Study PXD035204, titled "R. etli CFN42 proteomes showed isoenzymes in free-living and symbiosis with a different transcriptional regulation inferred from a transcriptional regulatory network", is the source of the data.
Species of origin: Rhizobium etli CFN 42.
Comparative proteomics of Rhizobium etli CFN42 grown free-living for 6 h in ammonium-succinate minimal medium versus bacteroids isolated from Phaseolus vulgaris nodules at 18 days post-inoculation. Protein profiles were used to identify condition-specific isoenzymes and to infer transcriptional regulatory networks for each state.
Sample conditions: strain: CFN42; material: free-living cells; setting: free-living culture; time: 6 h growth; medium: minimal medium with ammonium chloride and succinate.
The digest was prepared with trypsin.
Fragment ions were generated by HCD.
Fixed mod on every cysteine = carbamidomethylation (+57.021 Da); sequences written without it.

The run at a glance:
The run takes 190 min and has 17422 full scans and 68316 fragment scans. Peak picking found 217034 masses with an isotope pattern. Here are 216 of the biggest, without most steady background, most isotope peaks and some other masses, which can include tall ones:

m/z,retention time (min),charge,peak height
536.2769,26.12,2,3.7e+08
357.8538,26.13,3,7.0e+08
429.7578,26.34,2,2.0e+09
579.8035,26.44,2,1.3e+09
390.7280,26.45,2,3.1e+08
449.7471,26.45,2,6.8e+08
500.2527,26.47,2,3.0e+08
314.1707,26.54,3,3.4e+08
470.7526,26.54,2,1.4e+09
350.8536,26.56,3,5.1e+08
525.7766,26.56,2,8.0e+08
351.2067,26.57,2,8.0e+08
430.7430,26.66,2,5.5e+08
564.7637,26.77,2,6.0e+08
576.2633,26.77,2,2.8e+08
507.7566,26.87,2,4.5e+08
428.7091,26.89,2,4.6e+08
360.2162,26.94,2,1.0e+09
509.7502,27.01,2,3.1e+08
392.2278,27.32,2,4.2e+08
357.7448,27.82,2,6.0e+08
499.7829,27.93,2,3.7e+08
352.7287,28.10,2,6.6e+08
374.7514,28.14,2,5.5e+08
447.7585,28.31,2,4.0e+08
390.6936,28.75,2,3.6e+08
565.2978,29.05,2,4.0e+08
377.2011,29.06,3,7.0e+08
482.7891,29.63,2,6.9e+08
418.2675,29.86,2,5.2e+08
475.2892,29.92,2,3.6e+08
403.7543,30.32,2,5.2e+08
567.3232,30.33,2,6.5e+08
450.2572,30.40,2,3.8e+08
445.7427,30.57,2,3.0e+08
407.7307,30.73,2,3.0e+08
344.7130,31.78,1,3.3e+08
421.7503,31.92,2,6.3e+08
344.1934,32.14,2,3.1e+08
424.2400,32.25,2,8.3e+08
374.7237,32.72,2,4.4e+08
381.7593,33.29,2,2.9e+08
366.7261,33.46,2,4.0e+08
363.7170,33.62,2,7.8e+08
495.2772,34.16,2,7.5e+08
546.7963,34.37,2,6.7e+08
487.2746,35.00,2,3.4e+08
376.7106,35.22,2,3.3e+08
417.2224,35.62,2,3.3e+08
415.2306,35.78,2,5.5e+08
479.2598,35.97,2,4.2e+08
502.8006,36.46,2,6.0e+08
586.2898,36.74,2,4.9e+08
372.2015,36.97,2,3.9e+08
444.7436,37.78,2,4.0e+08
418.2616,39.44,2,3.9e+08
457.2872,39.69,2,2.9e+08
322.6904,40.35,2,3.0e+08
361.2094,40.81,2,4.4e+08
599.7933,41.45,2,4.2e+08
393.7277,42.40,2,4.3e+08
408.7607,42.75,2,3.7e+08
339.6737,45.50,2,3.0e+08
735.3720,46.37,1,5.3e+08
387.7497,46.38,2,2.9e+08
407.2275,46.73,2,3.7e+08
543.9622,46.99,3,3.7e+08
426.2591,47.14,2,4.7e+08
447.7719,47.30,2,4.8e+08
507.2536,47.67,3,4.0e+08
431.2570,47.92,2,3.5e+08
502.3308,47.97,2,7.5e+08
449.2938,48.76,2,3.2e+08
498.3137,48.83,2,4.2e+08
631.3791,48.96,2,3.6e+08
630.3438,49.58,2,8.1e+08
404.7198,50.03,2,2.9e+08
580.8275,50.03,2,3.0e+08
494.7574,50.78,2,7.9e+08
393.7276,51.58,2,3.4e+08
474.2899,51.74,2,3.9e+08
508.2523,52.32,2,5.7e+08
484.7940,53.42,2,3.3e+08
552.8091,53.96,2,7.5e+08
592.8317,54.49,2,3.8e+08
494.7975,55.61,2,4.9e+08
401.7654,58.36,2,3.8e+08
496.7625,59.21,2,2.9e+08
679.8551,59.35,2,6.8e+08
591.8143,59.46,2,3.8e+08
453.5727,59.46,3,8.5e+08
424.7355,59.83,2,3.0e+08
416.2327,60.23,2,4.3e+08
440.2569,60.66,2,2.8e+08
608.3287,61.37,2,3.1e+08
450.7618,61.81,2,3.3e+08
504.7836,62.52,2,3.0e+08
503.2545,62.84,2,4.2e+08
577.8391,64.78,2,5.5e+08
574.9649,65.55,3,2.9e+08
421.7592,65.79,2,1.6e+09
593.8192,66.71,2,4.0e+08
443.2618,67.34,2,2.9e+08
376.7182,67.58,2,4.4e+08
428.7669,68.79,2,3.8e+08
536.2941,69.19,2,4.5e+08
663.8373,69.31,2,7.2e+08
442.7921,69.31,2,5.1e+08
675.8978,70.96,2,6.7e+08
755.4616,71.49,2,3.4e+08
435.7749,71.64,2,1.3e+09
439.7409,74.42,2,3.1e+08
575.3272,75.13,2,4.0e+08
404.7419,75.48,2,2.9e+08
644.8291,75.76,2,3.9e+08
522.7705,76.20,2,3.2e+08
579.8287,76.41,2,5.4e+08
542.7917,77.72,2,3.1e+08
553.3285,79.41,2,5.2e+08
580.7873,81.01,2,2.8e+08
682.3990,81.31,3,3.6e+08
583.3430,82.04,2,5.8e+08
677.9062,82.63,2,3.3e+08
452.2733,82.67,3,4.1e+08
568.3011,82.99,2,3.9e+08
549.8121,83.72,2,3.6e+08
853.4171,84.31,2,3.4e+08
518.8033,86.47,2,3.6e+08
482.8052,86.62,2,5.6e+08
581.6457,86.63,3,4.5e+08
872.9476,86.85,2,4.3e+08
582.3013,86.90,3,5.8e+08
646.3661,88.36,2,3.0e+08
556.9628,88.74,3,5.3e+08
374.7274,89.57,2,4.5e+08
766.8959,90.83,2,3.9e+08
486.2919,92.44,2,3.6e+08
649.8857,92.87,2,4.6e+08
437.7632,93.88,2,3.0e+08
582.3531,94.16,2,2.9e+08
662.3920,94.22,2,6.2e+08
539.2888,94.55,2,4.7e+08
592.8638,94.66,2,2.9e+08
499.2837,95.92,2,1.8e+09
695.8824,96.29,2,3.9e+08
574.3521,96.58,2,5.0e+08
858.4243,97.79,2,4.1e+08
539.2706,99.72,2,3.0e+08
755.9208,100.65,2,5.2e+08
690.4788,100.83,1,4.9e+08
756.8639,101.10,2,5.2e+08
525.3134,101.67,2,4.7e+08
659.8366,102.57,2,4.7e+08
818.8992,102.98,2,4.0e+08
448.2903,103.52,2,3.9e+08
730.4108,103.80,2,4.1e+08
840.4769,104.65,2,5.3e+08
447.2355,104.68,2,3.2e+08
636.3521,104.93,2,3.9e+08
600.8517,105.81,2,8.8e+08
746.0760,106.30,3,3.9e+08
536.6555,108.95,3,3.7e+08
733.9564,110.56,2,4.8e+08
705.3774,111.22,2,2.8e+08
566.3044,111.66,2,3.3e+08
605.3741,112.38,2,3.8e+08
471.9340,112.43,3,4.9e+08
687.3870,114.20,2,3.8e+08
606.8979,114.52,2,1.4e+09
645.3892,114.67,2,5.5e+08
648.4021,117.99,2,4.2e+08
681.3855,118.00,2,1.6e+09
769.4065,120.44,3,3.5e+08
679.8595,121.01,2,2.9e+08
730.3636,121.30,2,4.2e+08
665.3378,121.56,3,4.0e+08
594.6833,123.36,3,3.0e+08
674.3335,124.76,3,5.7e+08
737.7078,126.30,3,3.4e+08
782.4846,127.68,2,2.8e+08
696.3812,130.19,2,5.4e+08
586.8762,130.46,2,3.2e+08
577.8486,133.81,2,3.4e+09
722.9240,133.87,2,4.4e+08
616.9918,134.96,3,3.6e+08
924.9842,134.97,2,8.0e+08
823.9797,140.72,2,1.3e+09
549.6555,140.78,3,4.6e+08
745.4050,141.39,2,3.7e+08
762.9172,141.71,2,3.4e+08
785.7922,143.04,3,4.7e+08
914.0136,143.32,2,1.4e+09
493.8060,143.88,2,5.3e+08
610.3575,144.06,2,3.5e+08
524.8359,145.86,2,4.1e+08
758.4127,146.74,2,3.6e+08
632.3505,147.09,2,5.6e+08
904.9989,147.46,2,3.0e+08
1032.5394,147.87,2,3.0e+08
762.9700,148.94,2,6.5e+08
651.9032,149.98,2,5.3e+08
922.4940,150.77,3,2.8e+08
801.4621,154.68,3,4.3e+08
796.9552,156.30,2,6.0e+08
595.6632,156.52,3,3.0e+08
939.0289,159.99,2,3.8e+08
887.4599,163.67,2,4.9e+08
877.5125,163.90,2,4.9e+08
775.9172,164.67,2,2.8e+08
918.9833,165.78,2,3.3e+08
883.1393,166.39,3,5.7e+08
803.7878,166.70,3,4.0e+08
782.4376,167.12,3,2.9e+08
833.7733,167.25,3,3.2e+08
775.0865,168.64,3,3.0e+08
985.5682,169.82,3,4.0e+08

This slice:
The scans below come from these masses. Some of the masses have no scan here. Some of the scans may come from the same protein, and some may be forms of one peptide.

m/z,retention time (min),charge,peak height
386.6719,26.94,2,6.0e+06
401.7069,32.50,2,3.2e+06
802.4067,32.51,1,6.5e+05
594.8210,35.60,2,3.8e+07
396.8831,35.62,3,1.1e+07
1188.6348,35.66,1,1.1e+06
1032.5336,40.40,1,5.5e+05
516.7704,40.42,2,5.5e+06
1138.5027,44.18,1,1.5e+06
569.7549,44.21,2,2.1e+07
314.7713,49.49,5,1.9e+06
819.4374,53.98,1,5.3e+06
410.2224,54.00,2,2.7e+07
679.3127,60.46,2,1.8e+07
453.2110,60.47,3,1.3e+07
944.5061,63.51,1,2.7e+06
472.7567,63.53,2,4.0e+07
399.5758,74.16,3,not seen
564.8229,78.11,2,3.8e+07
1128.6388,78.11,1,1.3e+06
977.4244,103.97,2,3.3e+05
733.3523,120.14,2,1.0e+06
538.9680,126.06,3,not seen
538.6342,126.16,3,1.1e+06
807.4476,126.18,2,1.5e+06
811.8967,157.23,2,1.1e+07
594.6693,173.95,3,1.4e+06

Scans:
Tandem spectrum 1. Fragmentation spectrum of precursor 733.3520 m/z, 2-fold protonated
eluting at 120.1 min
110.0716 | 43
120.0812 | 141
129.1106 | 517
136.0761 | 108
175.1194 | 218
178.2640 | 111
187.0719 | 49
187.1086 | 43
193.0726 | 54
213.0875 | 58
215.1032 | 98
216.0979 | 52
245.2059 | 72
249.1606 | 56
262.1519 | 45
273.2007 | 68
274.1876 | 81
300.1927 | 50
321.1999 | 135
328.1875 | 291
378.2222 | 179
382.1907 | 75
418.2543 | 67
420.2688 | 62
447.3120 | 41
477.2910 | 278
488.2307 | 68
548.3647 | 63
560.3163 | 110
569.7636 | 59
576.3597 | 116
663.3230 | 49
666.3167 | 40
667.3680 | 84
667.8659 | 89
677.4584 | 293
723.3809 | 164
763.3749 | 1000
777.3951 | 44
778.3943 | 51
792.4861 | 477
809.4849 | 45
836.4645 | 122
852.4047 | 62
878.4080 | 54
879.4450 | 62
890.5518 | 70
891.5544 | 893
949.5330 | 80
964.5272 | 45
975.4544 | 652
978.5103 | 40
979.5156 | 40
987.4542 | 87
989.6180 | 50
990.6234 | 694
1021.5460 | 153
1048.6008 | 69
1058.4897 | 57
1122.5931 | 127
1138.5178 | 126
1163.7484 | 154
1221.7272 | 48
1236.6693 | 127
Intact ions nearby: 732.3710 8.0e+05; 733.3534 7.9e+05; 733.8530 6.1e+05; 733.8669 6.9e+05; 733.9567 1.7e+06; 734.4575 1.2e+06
Peak assignments: 175.1194: y1 +R | 262.1519: y2 +S | 666.3167: y6 | 763.3749: y7 +P | 382.1907: y7 2+ | 878.4080: y8 +D | 975.4544: y9 +P | 488.2307: y9 2+ | 1138.5178: y10 +Y | 569.7636: y10 2+ | 215.1032: b2 +VD | 328.1875: b3 +I | 187.1086: a2 | 300.1927: a3 | 120.0812: imm. F | 136.0761: imm. Y
Putative peptide: VDIYPDPGFAESR
Match probability: 99%
Also possible: none found
Protein: Hypothetical conserved protein (RHE_CH03819, Q2K3L9)

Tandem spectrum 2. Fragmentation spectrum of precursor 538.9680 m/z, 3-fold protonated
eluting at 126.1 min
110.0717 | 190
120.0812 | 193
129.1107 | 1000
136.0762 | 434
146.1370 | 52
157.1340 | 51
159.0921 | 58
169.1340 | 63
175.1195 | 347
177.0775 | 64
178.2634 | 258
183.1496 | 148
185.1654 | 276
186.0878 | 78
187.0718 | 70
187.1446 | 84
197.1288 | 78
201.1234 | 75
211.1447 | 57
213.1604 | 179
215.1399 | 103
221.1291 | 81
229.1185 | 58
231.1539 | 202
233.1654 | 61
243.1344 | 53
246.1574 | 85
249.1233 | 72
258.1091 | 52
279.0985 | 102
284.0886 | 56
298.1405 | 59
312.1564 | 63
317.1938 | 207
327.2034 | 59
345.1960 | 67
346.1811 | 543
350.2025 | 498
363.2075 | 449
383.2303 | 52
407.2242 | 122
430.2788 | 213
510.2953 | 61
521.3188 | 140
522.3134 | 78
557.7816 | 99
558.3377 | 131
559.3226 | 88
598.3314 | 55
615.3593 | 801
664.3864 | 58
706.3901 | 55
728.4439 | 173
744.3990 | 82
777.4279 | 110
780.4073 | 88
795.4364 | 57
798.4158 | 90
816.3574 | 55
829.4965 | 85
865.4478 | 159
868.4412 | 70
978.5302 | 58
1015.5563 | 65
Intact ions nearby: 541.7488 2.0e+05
Peak assignments: 175.1195: y1 +R | 246.1574: y2 +A | 317.1938: y3 +A | 430.2788: y4 +I | 558.3377: y5 +Q | 615.3593: y6 +G | 728.4439: y7 +L | 829.4965: y8 +T | 1015.5563: y10 +GE | 213.1604: b2 +LV | 598.3314: y6-NH3 | 510.2953: b5-H2O | 868.4412: b9-H2O | 185.1654: a2 | 258.1091: int AGE
Putative peptide: LVESVAGETLGQIAAR picked at isotope +1
Match probability: 99%
Also possible: none found
Protein: Hypothetical conserved protein (RHE_PF00105, Q2JZI8)

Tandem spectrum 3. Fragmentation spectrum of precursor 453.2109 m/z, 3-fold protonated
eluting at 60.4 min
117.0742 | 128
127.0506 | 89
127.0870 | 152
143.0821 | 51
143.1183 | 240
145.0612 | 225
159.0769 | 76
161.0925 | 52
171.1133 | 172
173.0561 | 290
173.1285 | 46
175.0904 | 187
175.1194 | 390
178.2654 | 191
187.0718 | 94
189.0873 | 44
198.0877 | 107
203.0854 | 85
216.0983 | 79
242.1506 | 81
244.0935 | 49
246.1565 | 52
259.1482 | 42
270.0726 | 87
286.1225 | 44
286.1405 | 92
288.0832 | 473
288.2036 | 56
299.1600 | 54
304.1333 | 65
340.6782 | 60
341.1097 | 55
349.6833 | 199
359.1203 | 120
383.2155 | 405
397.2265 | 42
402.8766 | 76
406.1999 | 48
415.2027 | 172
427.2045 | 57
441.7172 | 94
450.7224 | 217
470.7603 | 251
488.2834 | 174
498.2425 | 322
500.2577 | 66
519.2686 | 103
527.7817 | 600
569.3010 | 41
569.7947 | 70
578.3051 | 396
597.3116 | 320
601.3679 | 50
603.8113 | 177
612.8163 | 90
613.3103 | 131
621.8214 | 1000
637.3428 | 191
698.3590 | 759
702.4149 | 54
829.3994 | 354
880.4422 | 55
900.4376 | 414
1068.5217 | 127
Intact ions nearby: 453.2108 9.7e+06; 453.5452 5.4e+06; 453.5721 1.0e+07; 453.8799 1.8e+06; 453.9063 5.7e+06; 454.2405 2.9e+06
Peak assignments: 175.1194: y1 +R | 246.1565: y2 +A | 383.2155: y3 +H | 498.2425: y4 +D | 597.3116: y5 +V | 299.1600: y5 2+ | 698.3590: y6 +T | 349.6833: y6 2+ | 829.3994: y7 +M | 415.2027: y7 2+ | 900.4376: y8 +A | 450.7224: y8 2+ | 500.2577: y9 2+ +V | 173.0561: b2 +DG | 288.0832: b3 +D | 359.1203: b4 +A | 340.6782: y6-H2O 2+ | 406.1999: y7-H2O 2+ | 441.7172: y8-H2O 2+ | 270.0726: b3-H2O | 341.1097: b4-H2O | 145.0612: a2 | 143.1183: int AV-CO | 159.0769: int DA-CO | 171.1133: int AV | 175.0904: int AM-CO | 187.0718: int DA | 203.0854: int AM | 242.1506: int AVA | 244.0935: int GDA | 286.1225: int AMT-H2O | 286.1405: int DAV | 304.1333: int AMT
Putative peptide: DGDAVAMTVDHAR
Match probability: 99%
Also possible: none found
Protein: Alanine--tRNA ligase (alaS, Q2K7T4)

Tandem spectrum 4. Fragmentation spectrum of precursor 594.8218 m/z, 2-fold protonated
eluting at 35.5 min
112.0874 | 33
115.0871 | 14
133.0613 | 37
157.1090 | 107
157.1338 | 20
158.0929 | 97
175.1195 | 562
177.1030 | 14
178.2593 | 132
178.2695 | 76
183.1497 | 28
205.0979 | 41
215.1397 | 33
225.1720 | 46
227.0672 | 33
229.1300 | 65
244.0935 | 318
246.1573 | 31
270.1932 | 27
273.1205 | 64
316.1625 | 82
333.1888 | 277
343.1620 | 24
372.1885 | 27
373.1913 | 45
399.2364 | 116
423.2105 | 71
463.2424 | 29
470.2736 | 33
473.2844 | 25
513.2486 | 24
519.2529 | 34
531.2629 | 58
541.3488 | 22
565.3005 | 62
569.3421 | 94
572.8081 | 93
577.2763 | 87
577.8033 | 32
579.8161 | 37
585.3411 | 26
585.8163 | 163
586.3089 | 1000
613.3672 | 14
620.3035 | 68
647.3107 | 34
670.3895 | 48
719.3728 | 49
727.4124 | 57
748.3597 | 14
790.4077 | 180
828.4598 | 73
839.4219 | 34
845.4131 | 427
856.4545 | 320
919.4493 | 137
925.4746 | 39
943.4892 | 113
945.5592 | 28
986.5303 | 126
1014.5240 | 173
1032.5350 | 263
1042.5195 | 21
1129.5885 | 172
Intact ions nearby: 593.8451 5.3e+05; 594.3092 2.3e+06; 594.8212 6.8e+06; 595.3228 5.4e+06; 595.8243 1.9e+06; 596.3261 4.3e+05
Peak assignments: 175.1195: y1 +R | 246.1573: y2 +A | 333.1888: y3 +S | 519.2529: y5 +GE | 620.3035: y6 +T | 719.3728: y7 +V | 790.4077: y8 +A | 919.4493: y9 +E | 1032.5350: y10 +L | 270.1932: b2 +RL | 399.2364: b3 +E | 470.2736: b4 +A | 569.3421: b5 +V | 670.3895: b6 +T | 727.4124: b7 +G | 856.4545: b8 +E | 943.4892: b9 +S | 1014.5240: b10 +A | 157.1090: y1-H2O | 158.0929: y1-NH3 | 229.1300: y2-NH3 | 316.1625: y3-NH3 | 839.4219: b8-NH3 | 925.4746: b9-H2O | 463.2424: b9-H2O 2+ | 541.3488: a5 | 828.4598: a8 | 986.5303: a10 | 585.8163: p-H2O 2+ | 586.3089: p-NH3 2+ | 112.0874: imm. R-NH3
Putative peptide: RLEAVTGESAR
Match probability: 99%
Also possible: none found
Protein: Alanine--tRNA ligase (alaS, Q2K7T4)

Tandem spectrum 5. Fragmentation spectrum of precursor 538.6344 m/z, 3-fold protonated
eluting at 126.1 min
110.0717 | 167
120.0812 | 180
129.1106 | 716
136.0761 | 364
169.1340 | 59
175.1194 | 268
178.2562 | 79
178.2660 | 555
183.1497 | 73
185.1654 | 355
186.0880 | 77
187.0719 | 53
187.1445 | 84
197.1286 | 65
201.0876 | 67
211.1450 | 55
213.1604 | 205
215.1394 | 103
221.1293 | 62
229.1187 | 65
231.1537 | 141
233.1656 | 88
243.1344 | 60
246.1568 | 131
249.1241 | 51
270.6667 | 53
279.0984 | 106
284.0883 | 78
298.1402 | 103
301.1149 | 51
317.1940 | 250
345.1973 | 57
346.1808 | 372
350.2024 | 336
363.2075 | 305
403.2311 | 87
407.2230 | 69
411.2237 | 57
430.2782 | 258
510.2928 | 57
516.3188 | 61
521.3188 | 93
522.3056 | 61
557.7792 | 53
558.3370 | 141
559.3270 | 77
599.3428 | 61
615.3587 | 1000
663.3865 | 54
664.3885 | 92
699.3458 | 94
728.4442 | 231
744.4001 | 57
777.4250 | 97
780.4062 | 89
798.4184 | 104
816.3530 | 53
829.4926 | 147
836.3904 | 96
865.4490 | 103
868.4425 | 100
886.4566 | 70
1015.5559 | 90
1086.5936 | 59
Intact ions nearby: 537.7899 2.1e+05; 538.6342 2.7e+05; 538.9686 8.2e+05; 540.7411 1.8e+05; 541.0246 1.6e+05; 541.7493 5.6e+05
Peak assignments: 175.1194: y1 +R | 246.1568: y2 +A | 317.1940: y3 +A | 430.2782: y4 +I | 558.3370: y5 +Q | 615.3587: y6 +G | 728.4442: y7 +L | 829.4926: y8 +T | 1015.5559: y10 +GE | 1086.5936: y11 +A | 213.1604: b2 +LV | 599.3428: b6 | 886.4566: b9 +GET | 411.2237: b4-H2O | 510.2928: b5-H2O | 868.4425: b9-H2O | 185.1654: a2
Putative peptide: LVESVAGETLGQIAAR
Match probability: 99%
Also possible: none found
Protein: Hypothetical conserved protein (RHE_PF00105, Q2JZI8)

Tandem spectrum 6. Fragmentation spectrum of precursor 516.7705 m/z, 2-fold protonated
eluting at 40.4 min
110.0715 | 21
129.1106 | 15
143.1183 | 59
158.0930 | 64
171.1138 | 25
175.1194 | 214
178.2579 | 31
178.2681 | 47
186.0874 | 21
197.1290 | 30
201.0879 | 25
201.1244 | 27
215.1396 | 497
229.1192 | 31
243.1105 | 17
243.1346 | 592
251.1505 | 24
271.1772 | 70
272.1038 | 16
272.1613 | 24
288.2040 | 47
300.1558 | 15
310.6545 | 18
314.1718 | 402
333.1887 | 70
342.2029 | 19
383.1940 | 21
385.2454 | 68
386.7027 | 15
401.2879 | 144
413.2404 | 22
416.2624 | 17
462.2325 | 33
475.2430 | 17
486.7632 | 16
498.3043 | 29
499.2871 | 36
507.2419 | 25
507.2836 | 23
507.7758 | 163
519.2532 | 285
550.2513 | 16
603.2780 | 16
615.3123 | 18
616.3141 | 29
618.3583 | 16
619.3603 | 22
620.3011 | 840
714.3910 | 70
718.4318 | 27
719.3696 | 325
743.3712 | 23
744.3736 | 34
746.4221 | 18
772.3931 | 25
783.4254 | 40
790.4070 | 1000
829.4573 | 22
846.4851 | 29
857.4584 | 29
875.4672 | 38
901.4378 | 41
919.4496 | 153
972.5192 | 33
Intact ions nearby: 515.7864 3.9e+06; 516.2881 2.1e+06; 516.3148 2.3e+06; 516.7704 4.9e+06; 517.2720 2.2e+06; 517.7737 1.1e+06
Against scan 4, this peptide measures about 156.10 Da lighter. Shared peaks include that scan's y1, y3, y5, y6, y7, y8 and y9. Moved by the same mass: that scan's b3 to 243.1346 (b2 here), b4 to 314.1718 (b3 here), b5 to 413.2404 (b4 here).
Peak assignments: 175.1194: y1 +R | 333.1887: y3 +SA | 462.2325: y4 +E | 519.2532: y5 +G | 620.3011: y6 +T | 310.6545: y6 2+ | 719.3696: y7 +V | 790.4070: y8 +A | 919.4496: y9 +E | 243.1346: b2 +LE | 314.1718: b3 +A | 413.2404: b4 +V | 158.0930: y1-NH3 | 603.2780: y6-NH3 | 772.3931: y8-H2O | 386.7027: y8-H2O 2+ | 901.4378: y9-H2O | 215.1396: a2 | 385.2454: a4 | 143.1183: int AV-CO | 171.1138: int AV | 201.0879: int EA | 201.1244: int VT | 272.1613: int AVT | 300.1558: int EAV
Putative peptide: LEAVTGESAR
Match probability: 99%
Also possible: none found
Protein: Alanine--tRNA ligase (alaS, Q2K7T4)

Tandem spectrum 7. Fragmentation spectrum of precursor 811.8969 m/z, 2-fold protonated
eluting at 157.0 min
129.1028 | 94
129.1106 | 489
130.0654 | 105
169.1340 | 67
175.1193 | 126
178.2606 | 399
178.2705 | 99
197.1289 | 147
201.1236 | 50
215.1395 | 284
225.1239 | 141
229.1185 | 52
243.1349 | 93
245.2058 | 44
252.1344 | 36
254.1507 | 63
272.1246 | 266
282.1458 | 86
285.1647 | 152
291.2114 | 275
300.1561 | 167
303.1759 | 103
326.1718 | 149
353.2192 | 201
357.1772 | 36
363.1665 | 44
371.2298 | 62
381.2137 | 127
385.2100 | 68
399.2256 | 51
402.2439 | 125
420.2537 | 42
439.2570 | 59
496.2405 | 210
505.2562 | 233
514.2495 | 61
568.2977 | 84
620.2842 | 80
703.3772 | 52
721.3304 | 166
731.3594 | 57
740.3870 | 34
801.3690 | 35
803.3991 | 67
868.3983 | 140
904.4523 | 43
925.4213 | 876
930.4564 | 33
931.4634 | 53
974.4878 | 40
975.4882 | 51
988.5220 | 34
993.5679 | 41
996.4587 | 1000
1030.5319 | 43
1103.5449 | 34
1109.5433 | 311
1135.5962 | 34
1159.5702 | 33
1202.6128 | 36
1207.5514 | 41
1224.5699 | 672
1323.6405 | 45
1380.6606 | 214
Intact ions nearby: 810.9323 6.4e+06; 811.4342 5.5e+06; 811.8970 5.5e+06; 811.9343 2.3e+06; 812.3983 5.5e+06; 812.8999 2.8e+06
Peak assignments: 175.1193: y1 +R | 303.1759: y2 +Q | 505.2562: y4 +AM | 620.2842: y5 +D | 721.3304: y6 +T | 868.3983: y7 +F | 925.4213: y8 +G | 996.4587: y9 +A | 1109.5433: y10 +I | 1224.5699: y11 +D | 1323.6405: y12 +V | 1380.6606: y13 +G | 243.1349: b2 +EI | 300.1561: b3 +G | 399.2256: b4 +V | 514.2495: b5 +D | 1207.5514: y11-NH3 | 225.1239: b2-H2O | 282.1458: b3-H2O | 381.2137: b4-H2O | 496.2405: b5-H2O | 215.1395: a2 | 371.2298: a4 | 201.1236: int DI-CO | 229.1185: int DI | 272.1246: int GVD | 357.1772: int DIAG | 385.2100: int IGVD
Putative peptide: EIGVDIAGFTDAMQR
Match probability: 99%
Also possible: none found
Protein: Alanine--tRNA ligase (alaS, Q2K7T4)

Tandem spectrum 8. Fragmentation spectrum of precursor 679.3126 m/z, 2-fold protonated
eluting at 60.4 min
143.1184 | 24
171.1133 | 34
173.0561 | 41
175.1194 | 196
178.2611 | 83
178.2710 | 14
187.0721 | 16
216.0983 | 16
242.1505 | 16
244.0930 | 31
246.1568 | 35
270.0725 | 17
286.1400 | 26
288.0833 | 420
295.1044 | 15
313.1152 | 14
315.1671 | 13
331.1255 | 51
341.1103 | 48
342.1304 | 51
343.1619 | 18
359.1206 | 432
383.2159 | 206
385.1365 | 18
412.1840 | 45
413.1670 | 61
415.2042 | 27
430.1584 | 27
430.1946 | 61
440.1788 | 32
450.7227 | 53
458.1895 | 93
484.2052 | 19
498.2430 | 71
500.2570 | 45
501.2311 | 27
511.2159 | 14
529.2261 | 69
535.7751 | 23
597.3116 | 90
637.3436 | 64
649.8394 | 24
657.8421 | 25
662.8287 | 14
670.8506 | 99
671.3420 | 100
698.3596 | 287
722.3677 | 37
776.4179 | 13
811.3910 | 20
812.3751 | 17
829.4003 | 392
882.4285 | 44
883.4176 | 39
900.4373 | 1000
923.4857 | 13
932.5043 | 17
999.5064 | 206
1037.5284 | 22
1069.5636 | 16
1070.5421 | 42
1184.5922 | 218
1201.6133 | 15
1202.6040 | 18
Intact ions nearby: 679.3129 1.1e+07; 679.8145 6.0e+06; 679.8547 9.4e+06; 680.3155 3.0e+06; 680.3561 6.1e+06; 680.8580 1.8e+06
Same neutral mass as scan 3, in a different charge state and at about the same time. The peaks in common include that scan's y4, y5, y6, y7, y7 2+, y8, y8 2+ and y9 2+.
Peak assignments: 175.1194: y1 +R | 246.1568: y2 +A | 383.2159: y3 +H | 498.2430: y4 +D | 597.3116: y5 +V | 698.3596: y6 +T | 829.4003: y7 +M | 415.2042: y7 2+ | 900.4373: y8 +A | 450.7227: y8 2+ | 999.5064: y9 +V | 500.2570: y9 2+ | 1070.5421: y10 +A | 535.7751: y10 2+ | 173.0561: b2 +DG | 288.0833: b3 +D | 359.1206: b4 +A | 458.1895: b5 +V | 529.2261: b6 +A | 811.3910: y7-H2O | 812.3751: y7-NH3 | 882.4285: y8-H2O | 883.4176: y8-NH3 | 270.0725: b3-H2O | 341.1103: b4-H2O | 440.1788: b5-H2O | 511.2159: b6-H2O | 331.1255: a4 | 430.1946: a5 | 501.2311: a6 | 143.1184: int AV-CO | 171.1133: int AV | 187.0721: int DA | 242.1505: int AVA | 244.0930: int GDA | 286.1400: int DAV | 343.1619: int GDAV
Putative peptide: DGDAVAMTVDHAR
Match probability: 99%
Also possible: none found
Protein: Alanine--tRNA ligase (alaS, Q2K7T4)

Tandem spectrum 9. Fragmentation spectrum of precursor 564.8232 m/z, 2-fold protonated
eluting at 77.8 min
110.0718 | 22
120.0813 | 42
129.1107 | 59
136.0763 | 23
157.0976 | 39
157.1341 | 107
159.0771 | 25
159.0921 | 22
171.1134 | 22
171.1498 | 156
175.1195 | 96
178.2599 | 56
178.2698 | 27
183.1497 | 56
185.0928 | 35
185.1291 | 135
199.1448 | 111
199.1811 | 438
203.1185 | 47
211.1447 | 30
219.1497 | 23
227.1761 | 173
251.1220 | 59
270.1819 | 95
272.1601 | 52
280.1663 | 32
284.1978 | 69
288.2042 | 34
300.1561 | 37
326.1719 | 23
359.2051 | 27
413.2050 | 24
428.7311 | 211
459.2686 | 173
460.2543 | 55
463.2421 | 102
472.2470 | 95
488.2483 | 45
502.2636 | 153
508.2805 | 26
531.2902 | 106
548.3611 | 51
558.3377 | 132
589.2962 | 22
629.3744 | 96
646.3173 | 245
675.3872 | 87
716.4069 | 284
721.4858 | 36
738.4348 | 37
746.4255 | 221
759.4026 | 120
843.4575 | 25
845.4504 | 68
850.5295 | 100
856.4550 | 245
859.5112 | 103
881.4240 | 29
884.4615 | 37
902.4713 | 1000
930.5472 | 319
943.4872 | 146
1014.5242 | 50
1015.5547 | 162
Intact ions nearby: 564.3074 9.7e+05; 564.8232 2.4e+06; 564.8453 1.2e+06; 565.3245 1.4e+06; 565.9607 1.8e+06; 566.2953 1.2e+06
Peak assignments: 175.1195: y1 +R | 459.2686: y5 | 558.3377: y6 +V | 629.3744: y7 +A | 716.4069: y8 +S | 845.4504: y9 +E | 902.4713: y10 +G | 1015.5547: y11 +L | 508.2805: y11 2+ | 227.1761: b2 +IL | 284.1978: b3 +G | 884.4615: y10-H2O | 199.1811: a2 | 157.0976: int VG | 159.0771: int SA | 171.1134: int LG | 300.1561: int LGE
Putative peptide: ILGESAVGAGVR
Match probability: 99%
Also possible: none found
Protein: Alanine--tRNA ligase (alaS, Q2K7T4)

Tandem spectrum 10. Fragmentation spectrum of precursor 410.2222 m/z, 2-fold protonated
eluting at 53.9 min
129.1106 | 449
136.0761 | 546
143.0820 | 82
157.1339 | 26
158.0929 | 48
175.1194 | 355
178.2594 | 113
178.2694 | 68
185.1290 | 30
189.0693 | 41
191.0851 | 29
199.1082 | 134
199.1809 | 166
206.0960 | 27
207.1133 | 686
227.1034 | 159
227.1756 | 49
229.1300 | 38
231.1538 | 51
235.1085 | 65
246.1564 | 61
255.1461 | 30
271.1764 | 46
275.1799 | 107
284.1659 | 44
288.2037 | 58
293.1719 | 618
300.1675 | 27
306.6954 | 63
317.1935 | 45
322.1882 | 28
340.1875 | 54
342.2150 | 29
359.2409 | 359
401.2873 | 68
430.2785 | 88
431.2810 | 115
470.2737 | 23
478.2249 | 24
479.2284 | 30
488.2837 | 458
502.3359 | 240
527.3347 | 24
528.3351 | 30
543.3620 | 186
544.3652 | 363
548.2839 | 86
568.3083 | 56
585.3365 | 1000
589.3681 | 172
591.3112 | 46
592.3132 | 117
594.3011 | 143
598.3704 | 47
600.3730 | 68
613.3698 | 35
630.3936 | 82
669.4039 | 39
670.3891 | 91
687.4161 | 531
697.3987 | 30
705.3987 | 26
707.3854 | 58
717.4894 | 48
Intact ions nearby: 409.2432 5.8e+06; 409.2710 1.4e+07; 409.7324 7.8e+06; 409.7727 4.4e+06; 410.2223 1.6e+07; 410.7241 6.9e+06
Peak assignments: 175.1194: y1 +R | 246.1564: y2 +A | 359.2409: y3 +L | 488.2837: y4 +E | 585.3365: y5 +P | 293.1719: y5 2+ | 235.1085: b2 +AY | 158.0929: y1-NH3 | 229.1300: y2-NH3 | 342.2150: y3-NH3 | 470.2737: y4-H2O | 568.3083: y5-NH3 | 284.1659: y5-H2O 2+ | 207.1133: a2 | 157.1339: int LA-CO | 185.1290: int LA | 199.1082: int PE-CO | 227.1034: int PE | 340.1875: int PEL | 136.0761: imm. Y
Putative peptide: AYPELAR
Match probability: 95%
Also possible: none found
Protein: Alanine--tRNA ligase (alaS, Q2K7T4)

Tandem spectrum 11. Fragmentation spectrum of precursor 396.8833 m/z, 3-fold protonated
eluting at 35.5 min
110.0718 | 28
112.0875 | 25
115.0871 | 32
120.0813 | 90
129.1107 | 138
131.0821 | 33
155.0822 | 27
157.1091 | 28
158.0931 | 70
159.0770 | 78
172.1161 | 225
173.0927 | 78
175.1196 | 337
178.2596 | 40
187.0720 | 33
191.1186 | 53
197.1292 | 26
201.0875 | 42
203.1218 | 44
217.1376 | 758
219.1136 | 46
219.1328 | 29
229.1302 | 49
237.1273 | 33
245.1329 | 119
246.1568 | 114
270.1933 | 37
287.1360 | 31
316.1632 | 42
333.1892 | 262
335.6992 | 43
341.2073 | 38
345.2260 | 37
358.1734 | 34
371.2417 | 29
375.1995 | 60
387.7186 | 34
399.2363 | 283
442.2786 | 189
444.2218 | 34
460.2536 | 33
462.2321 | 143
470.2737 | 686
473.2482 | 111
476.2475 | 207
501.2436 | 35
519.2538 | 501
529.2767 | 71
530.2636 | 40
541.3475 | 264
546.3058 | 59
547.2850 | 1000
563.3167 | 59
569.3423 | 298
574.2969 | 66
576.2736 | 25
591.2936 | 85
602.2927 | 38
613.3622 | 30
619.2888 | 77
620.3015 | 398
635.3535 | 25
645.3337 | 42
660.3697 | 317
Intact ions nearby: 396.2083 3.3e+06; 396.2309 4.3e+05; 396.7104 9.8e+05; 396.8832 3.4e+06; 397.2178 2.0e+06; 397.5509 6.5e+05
Same neutral mass as scan 4, in a different charge state and at about the same time. Shared peaks include that scan's b3, b4, b5, y1, y2, y3, y5 and y6.
Peak assignments: 175.1196: y1 +R | 246.1568: y2 +A | 333.1892: y3 +S | 462.2321: y4 +E | 519.2538: y5 +G | 620.3015: y6 +T | 270.1933: b2 +RL | 399.2363: b3 +E | 470.2737: b4 +A | 569.3423: b5 +V | 335.6992: b6 2+ +T | 157.1091: y1-H2O | 158.0931: y1-NH3 | 229.1302: y2-NH3 | 316.1632: y3-NH3 | 444.2218: y4-H2O | 501.2436: y5-H2O | 602.2927: y6-H2O | 191.1186: b3-H2O 2+ | 371.2417: a3 | 442.2786: a4 | 541.3475: a5 | 131.0821: int TG-CO | 159.0770: int TG | 173.0927: int EA-CO | 187.0720: int GE | 201.0875: int EA | 112.0875: imm. R-NH3
Putative peptide: RLEAVTGESAR
Match probability: 99%
Also possible: none found
Protein: Alanine--tRNA ligase (alaS, Q2K7T4)
Likely co-fragmented peptide: MLATAER/2 at m/z 396.21, with 245.1329: b2 | 375.1995: y3 | 476.2475: y4 | 547.2850: y5 | 660.3697: y6

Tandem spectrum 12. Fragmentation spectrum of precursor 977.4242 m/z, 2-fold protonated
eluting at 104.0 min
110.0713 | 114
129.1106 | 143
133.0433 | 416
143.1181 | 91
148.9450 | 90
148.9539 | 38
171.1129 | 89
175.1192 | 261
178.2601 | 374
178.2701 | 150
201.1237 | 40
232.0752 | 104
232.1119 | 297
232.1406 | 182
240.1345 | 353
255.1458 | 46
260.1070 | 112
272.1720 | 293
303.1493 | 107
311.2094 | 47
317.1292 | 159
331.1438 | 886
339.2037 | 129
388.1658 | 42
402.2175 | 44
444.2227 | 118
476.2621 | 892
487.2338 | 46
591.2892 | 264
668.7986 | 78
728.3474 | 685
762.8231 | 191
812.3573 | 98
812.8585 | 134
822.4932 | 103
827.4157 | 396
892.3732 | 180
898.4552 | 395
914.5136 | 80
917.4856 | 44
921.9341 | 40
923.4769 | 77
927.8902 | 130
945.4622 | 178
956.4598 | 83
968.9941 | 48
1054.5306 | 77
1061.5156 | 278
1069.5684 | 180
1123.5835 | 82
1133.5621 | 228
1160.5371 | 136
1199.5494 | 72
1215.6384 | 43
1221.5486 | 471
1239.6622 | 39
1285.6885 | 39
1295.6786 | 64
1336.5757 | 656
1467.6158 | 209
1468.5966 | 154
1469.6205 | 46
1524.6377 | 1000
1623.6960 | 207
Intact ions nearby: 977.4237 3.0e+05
Peak assignments: 175.1192: y1 +R | 272.1720: y2 +P | 476.2621: y4 +GF | 591.2892: y5 +D | 728.3474: y6 +H | 827.4157: y7 +V | 898.4552: y8 +A | 1061.5156: y9 +Y | 1221.5486: y10 +C | 1336.5757: y11 +D | 1467.6158: y12 +M | 1524.6377: y13 +G | 762.8231: y13 2+ | 1623.6960: y14 +V | 812.3573: y14 2+ | 892.3732: y15 2+ +C | 927.8902: y16 2+ +A | 171.1129: b2 +VA | 331.1438: b3 +C | 487.2338: b5 +VG | 255.1458: y2-NH3 | 402.2175: y3-NH3 | 143.1181: a2 | 303.1493: a3 | 232.0752: int AC | 232.1119: int CV-CO | 260.1070: int CV | 317.1292: int CVG | 388.1658: int ACVG | 110.0713: imm. H | 133.0433: imm. C(cam) | 812.8585: y14 2+ isotope
Putative peptide: VACVGMDCYAVHDGFPR
Match probability: 99%
Also possible: none found
Protein: Hypothetical conserved protein (RHE_PF00105, Q2JZI8)

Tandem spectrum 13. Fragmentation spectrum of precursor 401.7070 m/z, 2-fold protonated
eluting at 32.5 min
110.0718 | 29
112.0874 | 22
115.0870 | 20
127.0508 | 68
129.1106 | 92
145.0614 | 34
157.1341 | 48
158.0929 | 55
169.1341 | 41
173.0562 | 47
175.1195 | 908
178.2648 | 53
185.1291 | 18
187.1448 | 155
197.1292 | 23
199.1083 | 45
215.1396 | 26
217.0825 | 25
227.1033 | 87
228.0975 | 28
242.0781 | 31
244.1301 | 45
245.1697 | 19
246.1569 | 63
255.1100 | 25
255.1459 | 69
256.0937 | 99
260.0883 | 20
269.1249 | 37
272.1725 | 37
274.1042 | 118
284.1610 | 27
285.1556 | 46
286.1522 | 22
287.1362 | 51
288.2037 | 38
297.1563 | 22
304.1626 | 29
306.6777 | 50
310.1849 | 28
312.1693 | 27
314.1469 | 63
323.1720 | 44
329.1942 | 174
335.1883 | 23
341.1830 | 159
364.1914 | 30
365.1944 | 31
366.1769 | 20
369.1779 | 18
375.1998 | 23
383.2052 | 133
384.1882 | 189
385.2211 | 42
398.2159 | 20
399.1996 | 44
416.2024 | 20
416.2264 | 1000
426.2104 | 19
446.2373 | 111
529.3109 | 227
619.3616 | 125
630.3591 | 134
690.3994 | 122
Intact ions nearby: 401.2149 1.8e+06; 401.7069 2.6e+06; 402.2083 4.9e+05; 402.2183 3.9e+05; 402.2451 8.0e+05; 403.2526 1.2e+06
Peak assignments: 175.1195: y1 +R | 272.1725: y2 +P | 329.1942: y3 +G | 416.2264: y4 +S | 529.3109: y5 +I | 630.3591: y6 +T | 173.0562: b2 +GD | 274.1042: b3 +T | 158.0929: y1-NH3 | 255.1459: y2-NH3 | 312.1693: y3-NH3 | 398.2159: y4-H2O | 399.1996: y4-NH3 | 306.6777: y6-H2O 2+ | 364.1914: y7-H2O 2+ | 256.0937: b3-H2O | 369.1779: b4-H2O | 145.0614: a2 | 187.1448: int TI-CO | 197.1292: int TI-H2O | 215.1396: int TI | 217.0825: int DT | 112.0874: imm. R-NH3
Putative peptide: GDTISGPR
Match probability: 99%
Also possible: none found
Protein: Hypothetical conserved protein (RHE_PF00105, Q2JZI8)

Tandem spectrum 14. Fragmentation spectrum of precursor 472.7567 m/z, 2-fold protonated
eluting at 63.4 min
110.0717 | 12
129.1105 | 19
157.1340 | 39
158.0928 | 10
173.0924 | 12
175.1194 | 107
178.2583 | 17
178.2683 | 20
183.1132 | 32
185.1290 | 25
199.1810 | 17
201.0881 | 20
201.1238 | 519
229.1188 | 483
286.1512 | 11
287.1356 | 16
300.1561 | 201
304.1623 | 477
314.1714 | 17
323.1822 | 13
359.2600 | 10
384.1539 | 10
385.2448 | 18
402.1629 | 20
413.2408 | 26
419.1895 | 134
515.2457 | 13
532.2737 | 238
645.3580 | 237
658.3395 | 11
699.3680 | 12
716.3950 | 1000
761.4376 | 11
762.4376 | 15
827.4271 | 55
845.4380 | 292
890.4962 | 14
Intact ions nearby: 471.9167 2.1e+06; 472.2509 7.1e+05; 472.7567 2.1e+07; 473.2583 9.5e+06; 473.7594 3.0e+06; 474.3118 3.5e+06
Peak assignments: 175.1194: y1 +R | 304.1623: y2 +E | 419.1895: y3 +D | 532.2737: y4 +I | 645.3580: y5 +L | 323.1822: y5 2+ | 716.3950: y6 +A | 845.4380: y7 +E | 229.1188: b2 +VE | 300.1561: b3 +A | 413.2408: b4 +L | 158.0928: y1-NH3 | 286.1512: y2-H2O | 287.1356: y2-NH3 | 402.1629: y3-NH3 | 515.2457: y4-NH3 | 699.3680: y6-NH3 | 827.4271: y7-H2O | 201.1238: a2 | 385.2448: a4 | 157.1340: int AL-CO | 173.0924: int EA-CO | 185.1290: int AL | 201.0881: int EA | 314.1714: int EAL
Putative peptide: VEALIDER
Match probability: 99%
Also possible: none found
Protein: Alanine--tRNA ligase (alaS, Q2K7T4)

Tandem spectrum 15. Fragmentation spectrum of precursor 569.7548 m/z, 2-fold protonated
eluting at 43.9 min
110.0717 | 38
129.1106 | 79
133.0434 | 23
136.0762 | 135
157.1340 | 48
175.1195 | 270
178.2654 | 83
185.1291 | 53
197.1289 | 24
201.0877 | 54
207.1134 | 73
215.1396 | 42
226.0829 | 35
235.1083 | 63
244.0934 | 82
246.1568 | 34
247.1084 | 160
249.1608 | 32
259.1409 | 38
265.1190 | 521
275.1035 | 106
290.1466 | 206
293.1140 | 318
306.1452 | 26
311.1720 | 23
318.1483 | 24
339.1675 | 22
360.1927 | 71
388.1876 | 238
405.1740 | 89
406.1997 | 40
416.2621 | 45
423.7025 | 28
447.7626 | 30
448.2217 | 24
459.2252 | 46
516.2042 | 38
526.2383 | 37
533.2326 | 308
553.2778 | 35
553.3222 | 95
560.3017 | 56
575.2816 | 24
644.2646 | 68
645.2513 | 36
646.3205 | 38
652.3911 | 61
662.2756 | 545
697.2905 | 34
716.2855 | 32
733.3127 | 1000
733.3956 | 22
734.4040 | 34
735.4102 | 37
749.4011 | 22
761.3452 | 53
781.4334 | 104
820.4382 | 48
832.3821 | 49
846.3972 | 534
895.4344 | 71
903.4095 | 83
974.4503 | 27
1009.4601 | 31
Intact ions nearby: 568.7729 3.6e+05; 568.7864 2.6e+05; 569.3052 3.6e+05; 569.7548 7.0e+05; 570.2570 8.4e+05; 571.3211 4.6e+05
Peak assignments: 175.1195: y1 +R | 290.1466: y2 +D | 405.1740: y3 +D | 533.2326: y4 +Q | 662.2756: y5 +E | 733.3127: y6 +A | 846.3972: y7 +L | 423.7025: y7 2+ | 1009.4601: y8 +Y | 293.1140: b2 +EY | 406.1997: b3 +L | 516.2042: y4-NH3 | 644.2646: y5-H2O | 645.2513: y5-NH3 | 716.2855: y6-NH3 | 275.1035: b2-H2O | 388.1876: b3-H2O | 459.2252: b4-H2O | 265.1190: a2 | 157.1340: int LA-CO | 185.1291: int LA | 201.0877: int AE | 244.0934: int QD | 136.0762: imm. Y
Putative peptide: EYLAEQDDR
Match probability: 99%
Also possible: none found
Protein: Alanine--tRNA ligase (alaS, Q2K7T4)
Likely co-fragmented peptide: YAAADAAEEAR/2 at m/z 569.26, with 235.1083: b2 | 246.1568: y2 | 306.1452: b3 | 575.2816: y5 | 646.3205: y6 | 761.3452: y7 | 832.3821: y8 | 974.4503: y10

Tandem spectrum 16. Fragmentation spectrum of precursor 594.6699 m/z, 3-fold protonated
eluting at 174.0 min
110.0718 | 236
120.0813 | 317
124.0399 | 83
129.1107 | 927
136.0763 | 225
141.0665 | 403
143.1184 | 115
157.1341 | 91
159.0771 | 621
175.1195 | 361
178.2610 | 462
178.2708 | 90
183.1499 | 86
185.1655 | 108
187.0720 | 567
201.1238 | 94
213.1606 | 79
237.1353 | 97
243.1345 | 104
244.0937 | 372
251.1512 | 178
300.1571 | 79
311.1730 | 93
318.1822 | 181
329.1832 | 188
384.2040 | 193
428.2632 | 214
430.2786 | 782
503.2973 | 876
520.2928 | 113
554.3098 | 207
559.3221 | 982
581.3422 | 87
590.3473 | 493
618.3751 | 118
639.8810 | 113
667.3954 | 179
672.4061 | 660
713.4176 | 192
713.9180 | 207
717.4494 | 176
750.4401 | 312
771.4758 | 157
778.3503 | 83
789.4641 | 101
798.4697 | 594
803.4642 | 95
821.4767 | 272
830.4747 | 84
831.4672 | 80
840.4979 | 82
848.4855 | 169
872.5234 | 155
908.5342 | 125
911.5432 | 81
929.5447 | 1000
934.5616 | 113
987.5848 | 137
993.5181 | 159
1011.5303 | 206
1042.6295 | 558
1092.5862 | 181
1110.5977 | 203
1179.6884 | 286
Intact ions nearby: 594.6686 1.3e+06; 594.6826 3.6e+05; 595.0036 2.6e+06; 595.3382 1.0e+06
Peak assignments: 175.1195: y1 +R | 430.2786: y4 +GVV | 559.3221: y5 +E | 672.4061: y6 +I | 771.4758: y7 +V | 872.5234: y8 +T | 929.5447: y9 +G | 1042.6295: y10 +L | 1179.6884: y11 +H | 590.3473: y11 2+ | 639.8810: y12 2+ +V | 713.4176: y13 2+ +F | 798.4697: y15 2+ +GL | 187.0720: b2 +GE | 244.0937: b3 +G | 1011.5303: b10 | 1110.5977: b11 +V | 581.3422: y11-H2O 2+ | 789.4641: y15-H2O 2+ | 993.5181: b10-H2O | 1092.5862: b11-H2O | 159.0771: a2 | 185.1655: int VI-CO | 201.1238: int TV | 213.1606: int VI | 237.1353: int VH | 243.1345: int IE | 251.1512: int HL | 300.1571: int EGL | 318.1822: int GLF | 384.2040: int FVH | 110.0718: imm. H | 120.0813: imm. F | 713.9180: y13 2+ isotope
Putative peptide: GEGLFVHLGTVIEGVVR
Match probability: 99%
Also possible: none found
Protein: Alanine--tRNA ligase (alaS, Q2K7T4)

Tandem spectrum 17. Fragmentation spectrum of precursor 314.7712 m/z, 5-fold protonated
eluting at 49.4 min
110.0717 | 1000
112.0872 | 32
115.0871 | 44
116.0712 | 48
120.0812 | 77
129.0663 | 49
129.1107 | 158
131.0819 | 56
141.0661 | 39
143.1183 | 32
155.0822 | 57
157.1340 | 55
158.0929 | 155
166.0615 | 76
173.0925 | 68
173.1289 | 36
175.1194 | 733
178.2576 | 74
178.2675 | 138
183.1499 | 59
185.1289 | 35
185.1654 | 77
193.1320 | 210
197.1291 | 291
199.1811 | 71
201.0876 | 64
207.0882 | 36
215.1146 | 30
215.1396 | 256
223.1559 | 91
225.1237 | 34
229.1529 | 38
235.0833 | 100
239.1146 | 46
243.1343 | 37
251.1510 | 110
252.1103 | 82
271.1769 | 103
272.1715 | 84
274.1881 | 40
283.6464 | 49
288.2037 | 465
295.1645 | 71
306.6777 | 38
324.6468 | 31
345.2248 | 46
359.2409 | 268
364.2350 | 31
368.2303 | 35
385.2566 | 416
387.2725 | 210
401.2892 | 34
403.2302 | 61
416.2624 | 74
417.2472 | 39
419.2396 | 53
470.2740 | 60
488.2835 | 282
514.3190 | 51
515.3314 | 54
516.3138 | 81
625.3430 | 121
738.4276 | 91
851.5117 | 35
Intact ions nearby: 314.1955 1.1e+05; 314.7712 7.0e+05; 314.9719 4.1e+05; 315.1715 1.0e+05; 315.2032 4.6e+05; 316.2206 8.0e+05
Peak assignments: 175.1194: y1 +R | 288.2037: y2 +L | 359.2409: y3 +A | 488.2835: y4 +E | 625.3430: y5 +H | 738.4276: y6 +L | 851.5117: y7 +L | 271.1769: y2-NH3 | 470.2740: y4-H2O | 158.0929: a2 | 155.0822: int AT-H2O | 157.1340: int AL-CO | 173.0925: int AT | 185.1289: int AL | 201.0876: int EA | 223.1559: int HL-CO | 239.1146: int TH | 251.1510: int HL | 252.1103: int NH | 364.2350: int HLL | 110.0717: imm. H | 112.0872: imm. R-NH3
Putative peptide: ANHSATHLLHEALR
Match probability: 99%
Also possible: none found
Protein: Alanine--tRNA ligase (alaS, Q2K7T4)

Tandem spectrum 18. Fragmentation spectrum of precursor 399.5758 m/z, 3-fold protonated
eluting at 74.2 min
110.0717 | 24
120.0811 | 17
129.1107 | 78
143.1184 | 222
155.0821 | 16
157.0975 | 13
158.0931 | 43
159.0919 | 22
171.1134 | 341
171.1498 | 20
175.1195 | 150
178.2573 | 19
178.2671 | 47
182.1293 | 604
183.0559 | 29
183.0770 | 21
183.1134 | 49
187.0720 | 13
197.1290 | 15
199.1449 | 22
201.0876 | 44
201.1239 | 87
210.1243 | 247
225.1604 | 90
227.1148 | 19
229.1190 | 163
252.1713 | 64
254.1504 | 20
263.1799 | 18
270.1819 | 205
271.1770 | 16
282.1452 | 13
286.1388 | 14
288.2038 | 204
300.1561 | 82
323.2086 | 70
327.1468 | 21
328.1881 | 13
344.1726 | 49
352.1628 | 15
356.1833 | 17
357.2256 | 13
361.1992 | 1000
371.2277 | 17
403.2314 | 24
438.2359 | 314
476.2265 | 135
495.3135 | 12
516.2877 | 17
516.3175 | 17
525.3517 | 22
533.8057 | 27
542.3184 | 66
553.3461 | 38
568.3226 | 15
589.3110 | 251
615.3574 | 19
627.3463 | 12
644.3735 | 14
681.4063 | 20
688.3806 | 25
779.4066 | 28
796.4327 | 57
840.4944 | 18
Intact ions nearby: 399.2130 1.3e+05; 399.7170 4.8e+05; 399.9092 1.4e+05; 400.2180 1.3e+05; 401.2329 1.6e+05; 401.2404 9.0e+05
Peak assignments: 175.1195: y1 +R | 288.2038: y2 +L | 403.2314: y3 +D | 516.3175: y4 +L | 644.3735: y5 +Q | 840.4944: y7 +PV | 542.3184: y9 2+ +SR | 201.1239: b2 +LS | 357.2256: b3 +R | 553.3461: b5 +PV | 681.4063: b6 +Q | 158.0931: y1-NH3 | 271.1770: y2-NH3 | 627.3463: y5-NH3 | 533.8057: y9-NH3 2+ | 183.1134: b2-H2O | 525.3517: a5
Putative peptide: LSRPVQLDLR
Match probability: 90%
Also possible: none found
Protein: Hypothetical conserved protein (RHE_PF00105, Q2JZI8)

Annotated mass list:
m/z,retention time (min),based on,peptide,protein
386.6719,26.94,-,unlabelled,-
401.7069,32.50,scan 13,GDTISGPR,Hypothetical conserved protein (Q2JZI8)
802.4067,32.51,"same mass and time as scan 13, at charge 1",GDTISGPR,Hypothetical conserved protein (Q2JZI8)
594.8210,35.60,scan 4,RLEAVTGESAR,alaS
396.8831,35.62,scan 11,RLEAVTGESAR,alaS
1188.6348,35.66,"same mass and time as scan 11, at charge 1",RLEAVTGESAR,alaS
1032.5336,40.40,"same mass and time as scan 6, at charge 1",LEAVTGESAR,alaS
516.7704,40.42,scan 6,LEAVTGESAR,alaS
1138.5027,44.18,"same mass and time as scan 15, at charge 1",EYLAEQDDR,alaS
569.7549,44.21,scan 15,EYLAEQDDR,alaS
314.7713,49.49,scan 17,ANHSATHLLHEALR,alaS
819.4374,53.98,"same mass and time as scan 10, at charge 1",AYPELAR,alaS
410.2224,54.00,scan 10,AYPELAR,alaS
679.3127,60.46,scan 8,DGDAVAMTVDHAR,alaS
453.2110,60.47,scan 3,DGDAVAMTVDHAR,alaS
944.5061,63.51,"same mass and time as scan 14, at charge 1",VEALIDER,alaS
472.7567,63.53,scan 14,VEALIDER,alaS
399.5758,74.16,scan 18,LSRPVQLDLR,Hypothetical conserved protein (Q2JZI8)
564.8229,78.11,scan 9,ILGESAVGAGVR,alaS
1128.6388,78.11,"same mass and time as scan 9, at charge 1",ILGESAVGAGVR,alaS
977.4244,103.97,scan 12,VACVGMDCYAVHDGFPR,Hypothetical conserved protein (Q2JZI8)
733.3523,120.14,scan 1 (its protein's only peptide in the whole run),VDIYPDPGFAESR,Hypothetical conserved protein (Q2K3L9) (rests on one peptide)
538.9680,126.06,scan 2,LVESVAGETLGQIAAR picked at isotope +1,Hypothetical conserved protein (Q2JZI8)
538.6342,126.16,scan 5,LVESVAGETLGQIAAR,Hypothetical conserved protein (Q2JZI8)
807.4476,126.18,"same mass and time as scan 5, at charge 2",LVESVAGETLGQIAAR,Hypothetical conserved protein (Q2JZI8)
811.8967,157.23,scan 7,EIGVDIAGFTDAMQR,alaS
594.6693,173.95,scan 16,GEGLFVHLGTVIEGVVR,alaS

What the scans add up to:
- Scans 2, 5, 12, 13 and 18: 4 peptides of Hypothetical conserved protein (RHE_PF00105, Q2JZI8). These scans cover residues 32-41, 223-238 and 265-289 of its 331 residues.
- Scans 3, 4, 6, 7, 8, 9, 10, 11, 14, 15, 16 and 17: 10 peptides of Alanine--tRNA ligase (alaS, Q2K7T4). These scans cover residues 335-341, 408-422, 525-554, 560-573, 690-721 and 740-747 of its 884 residues.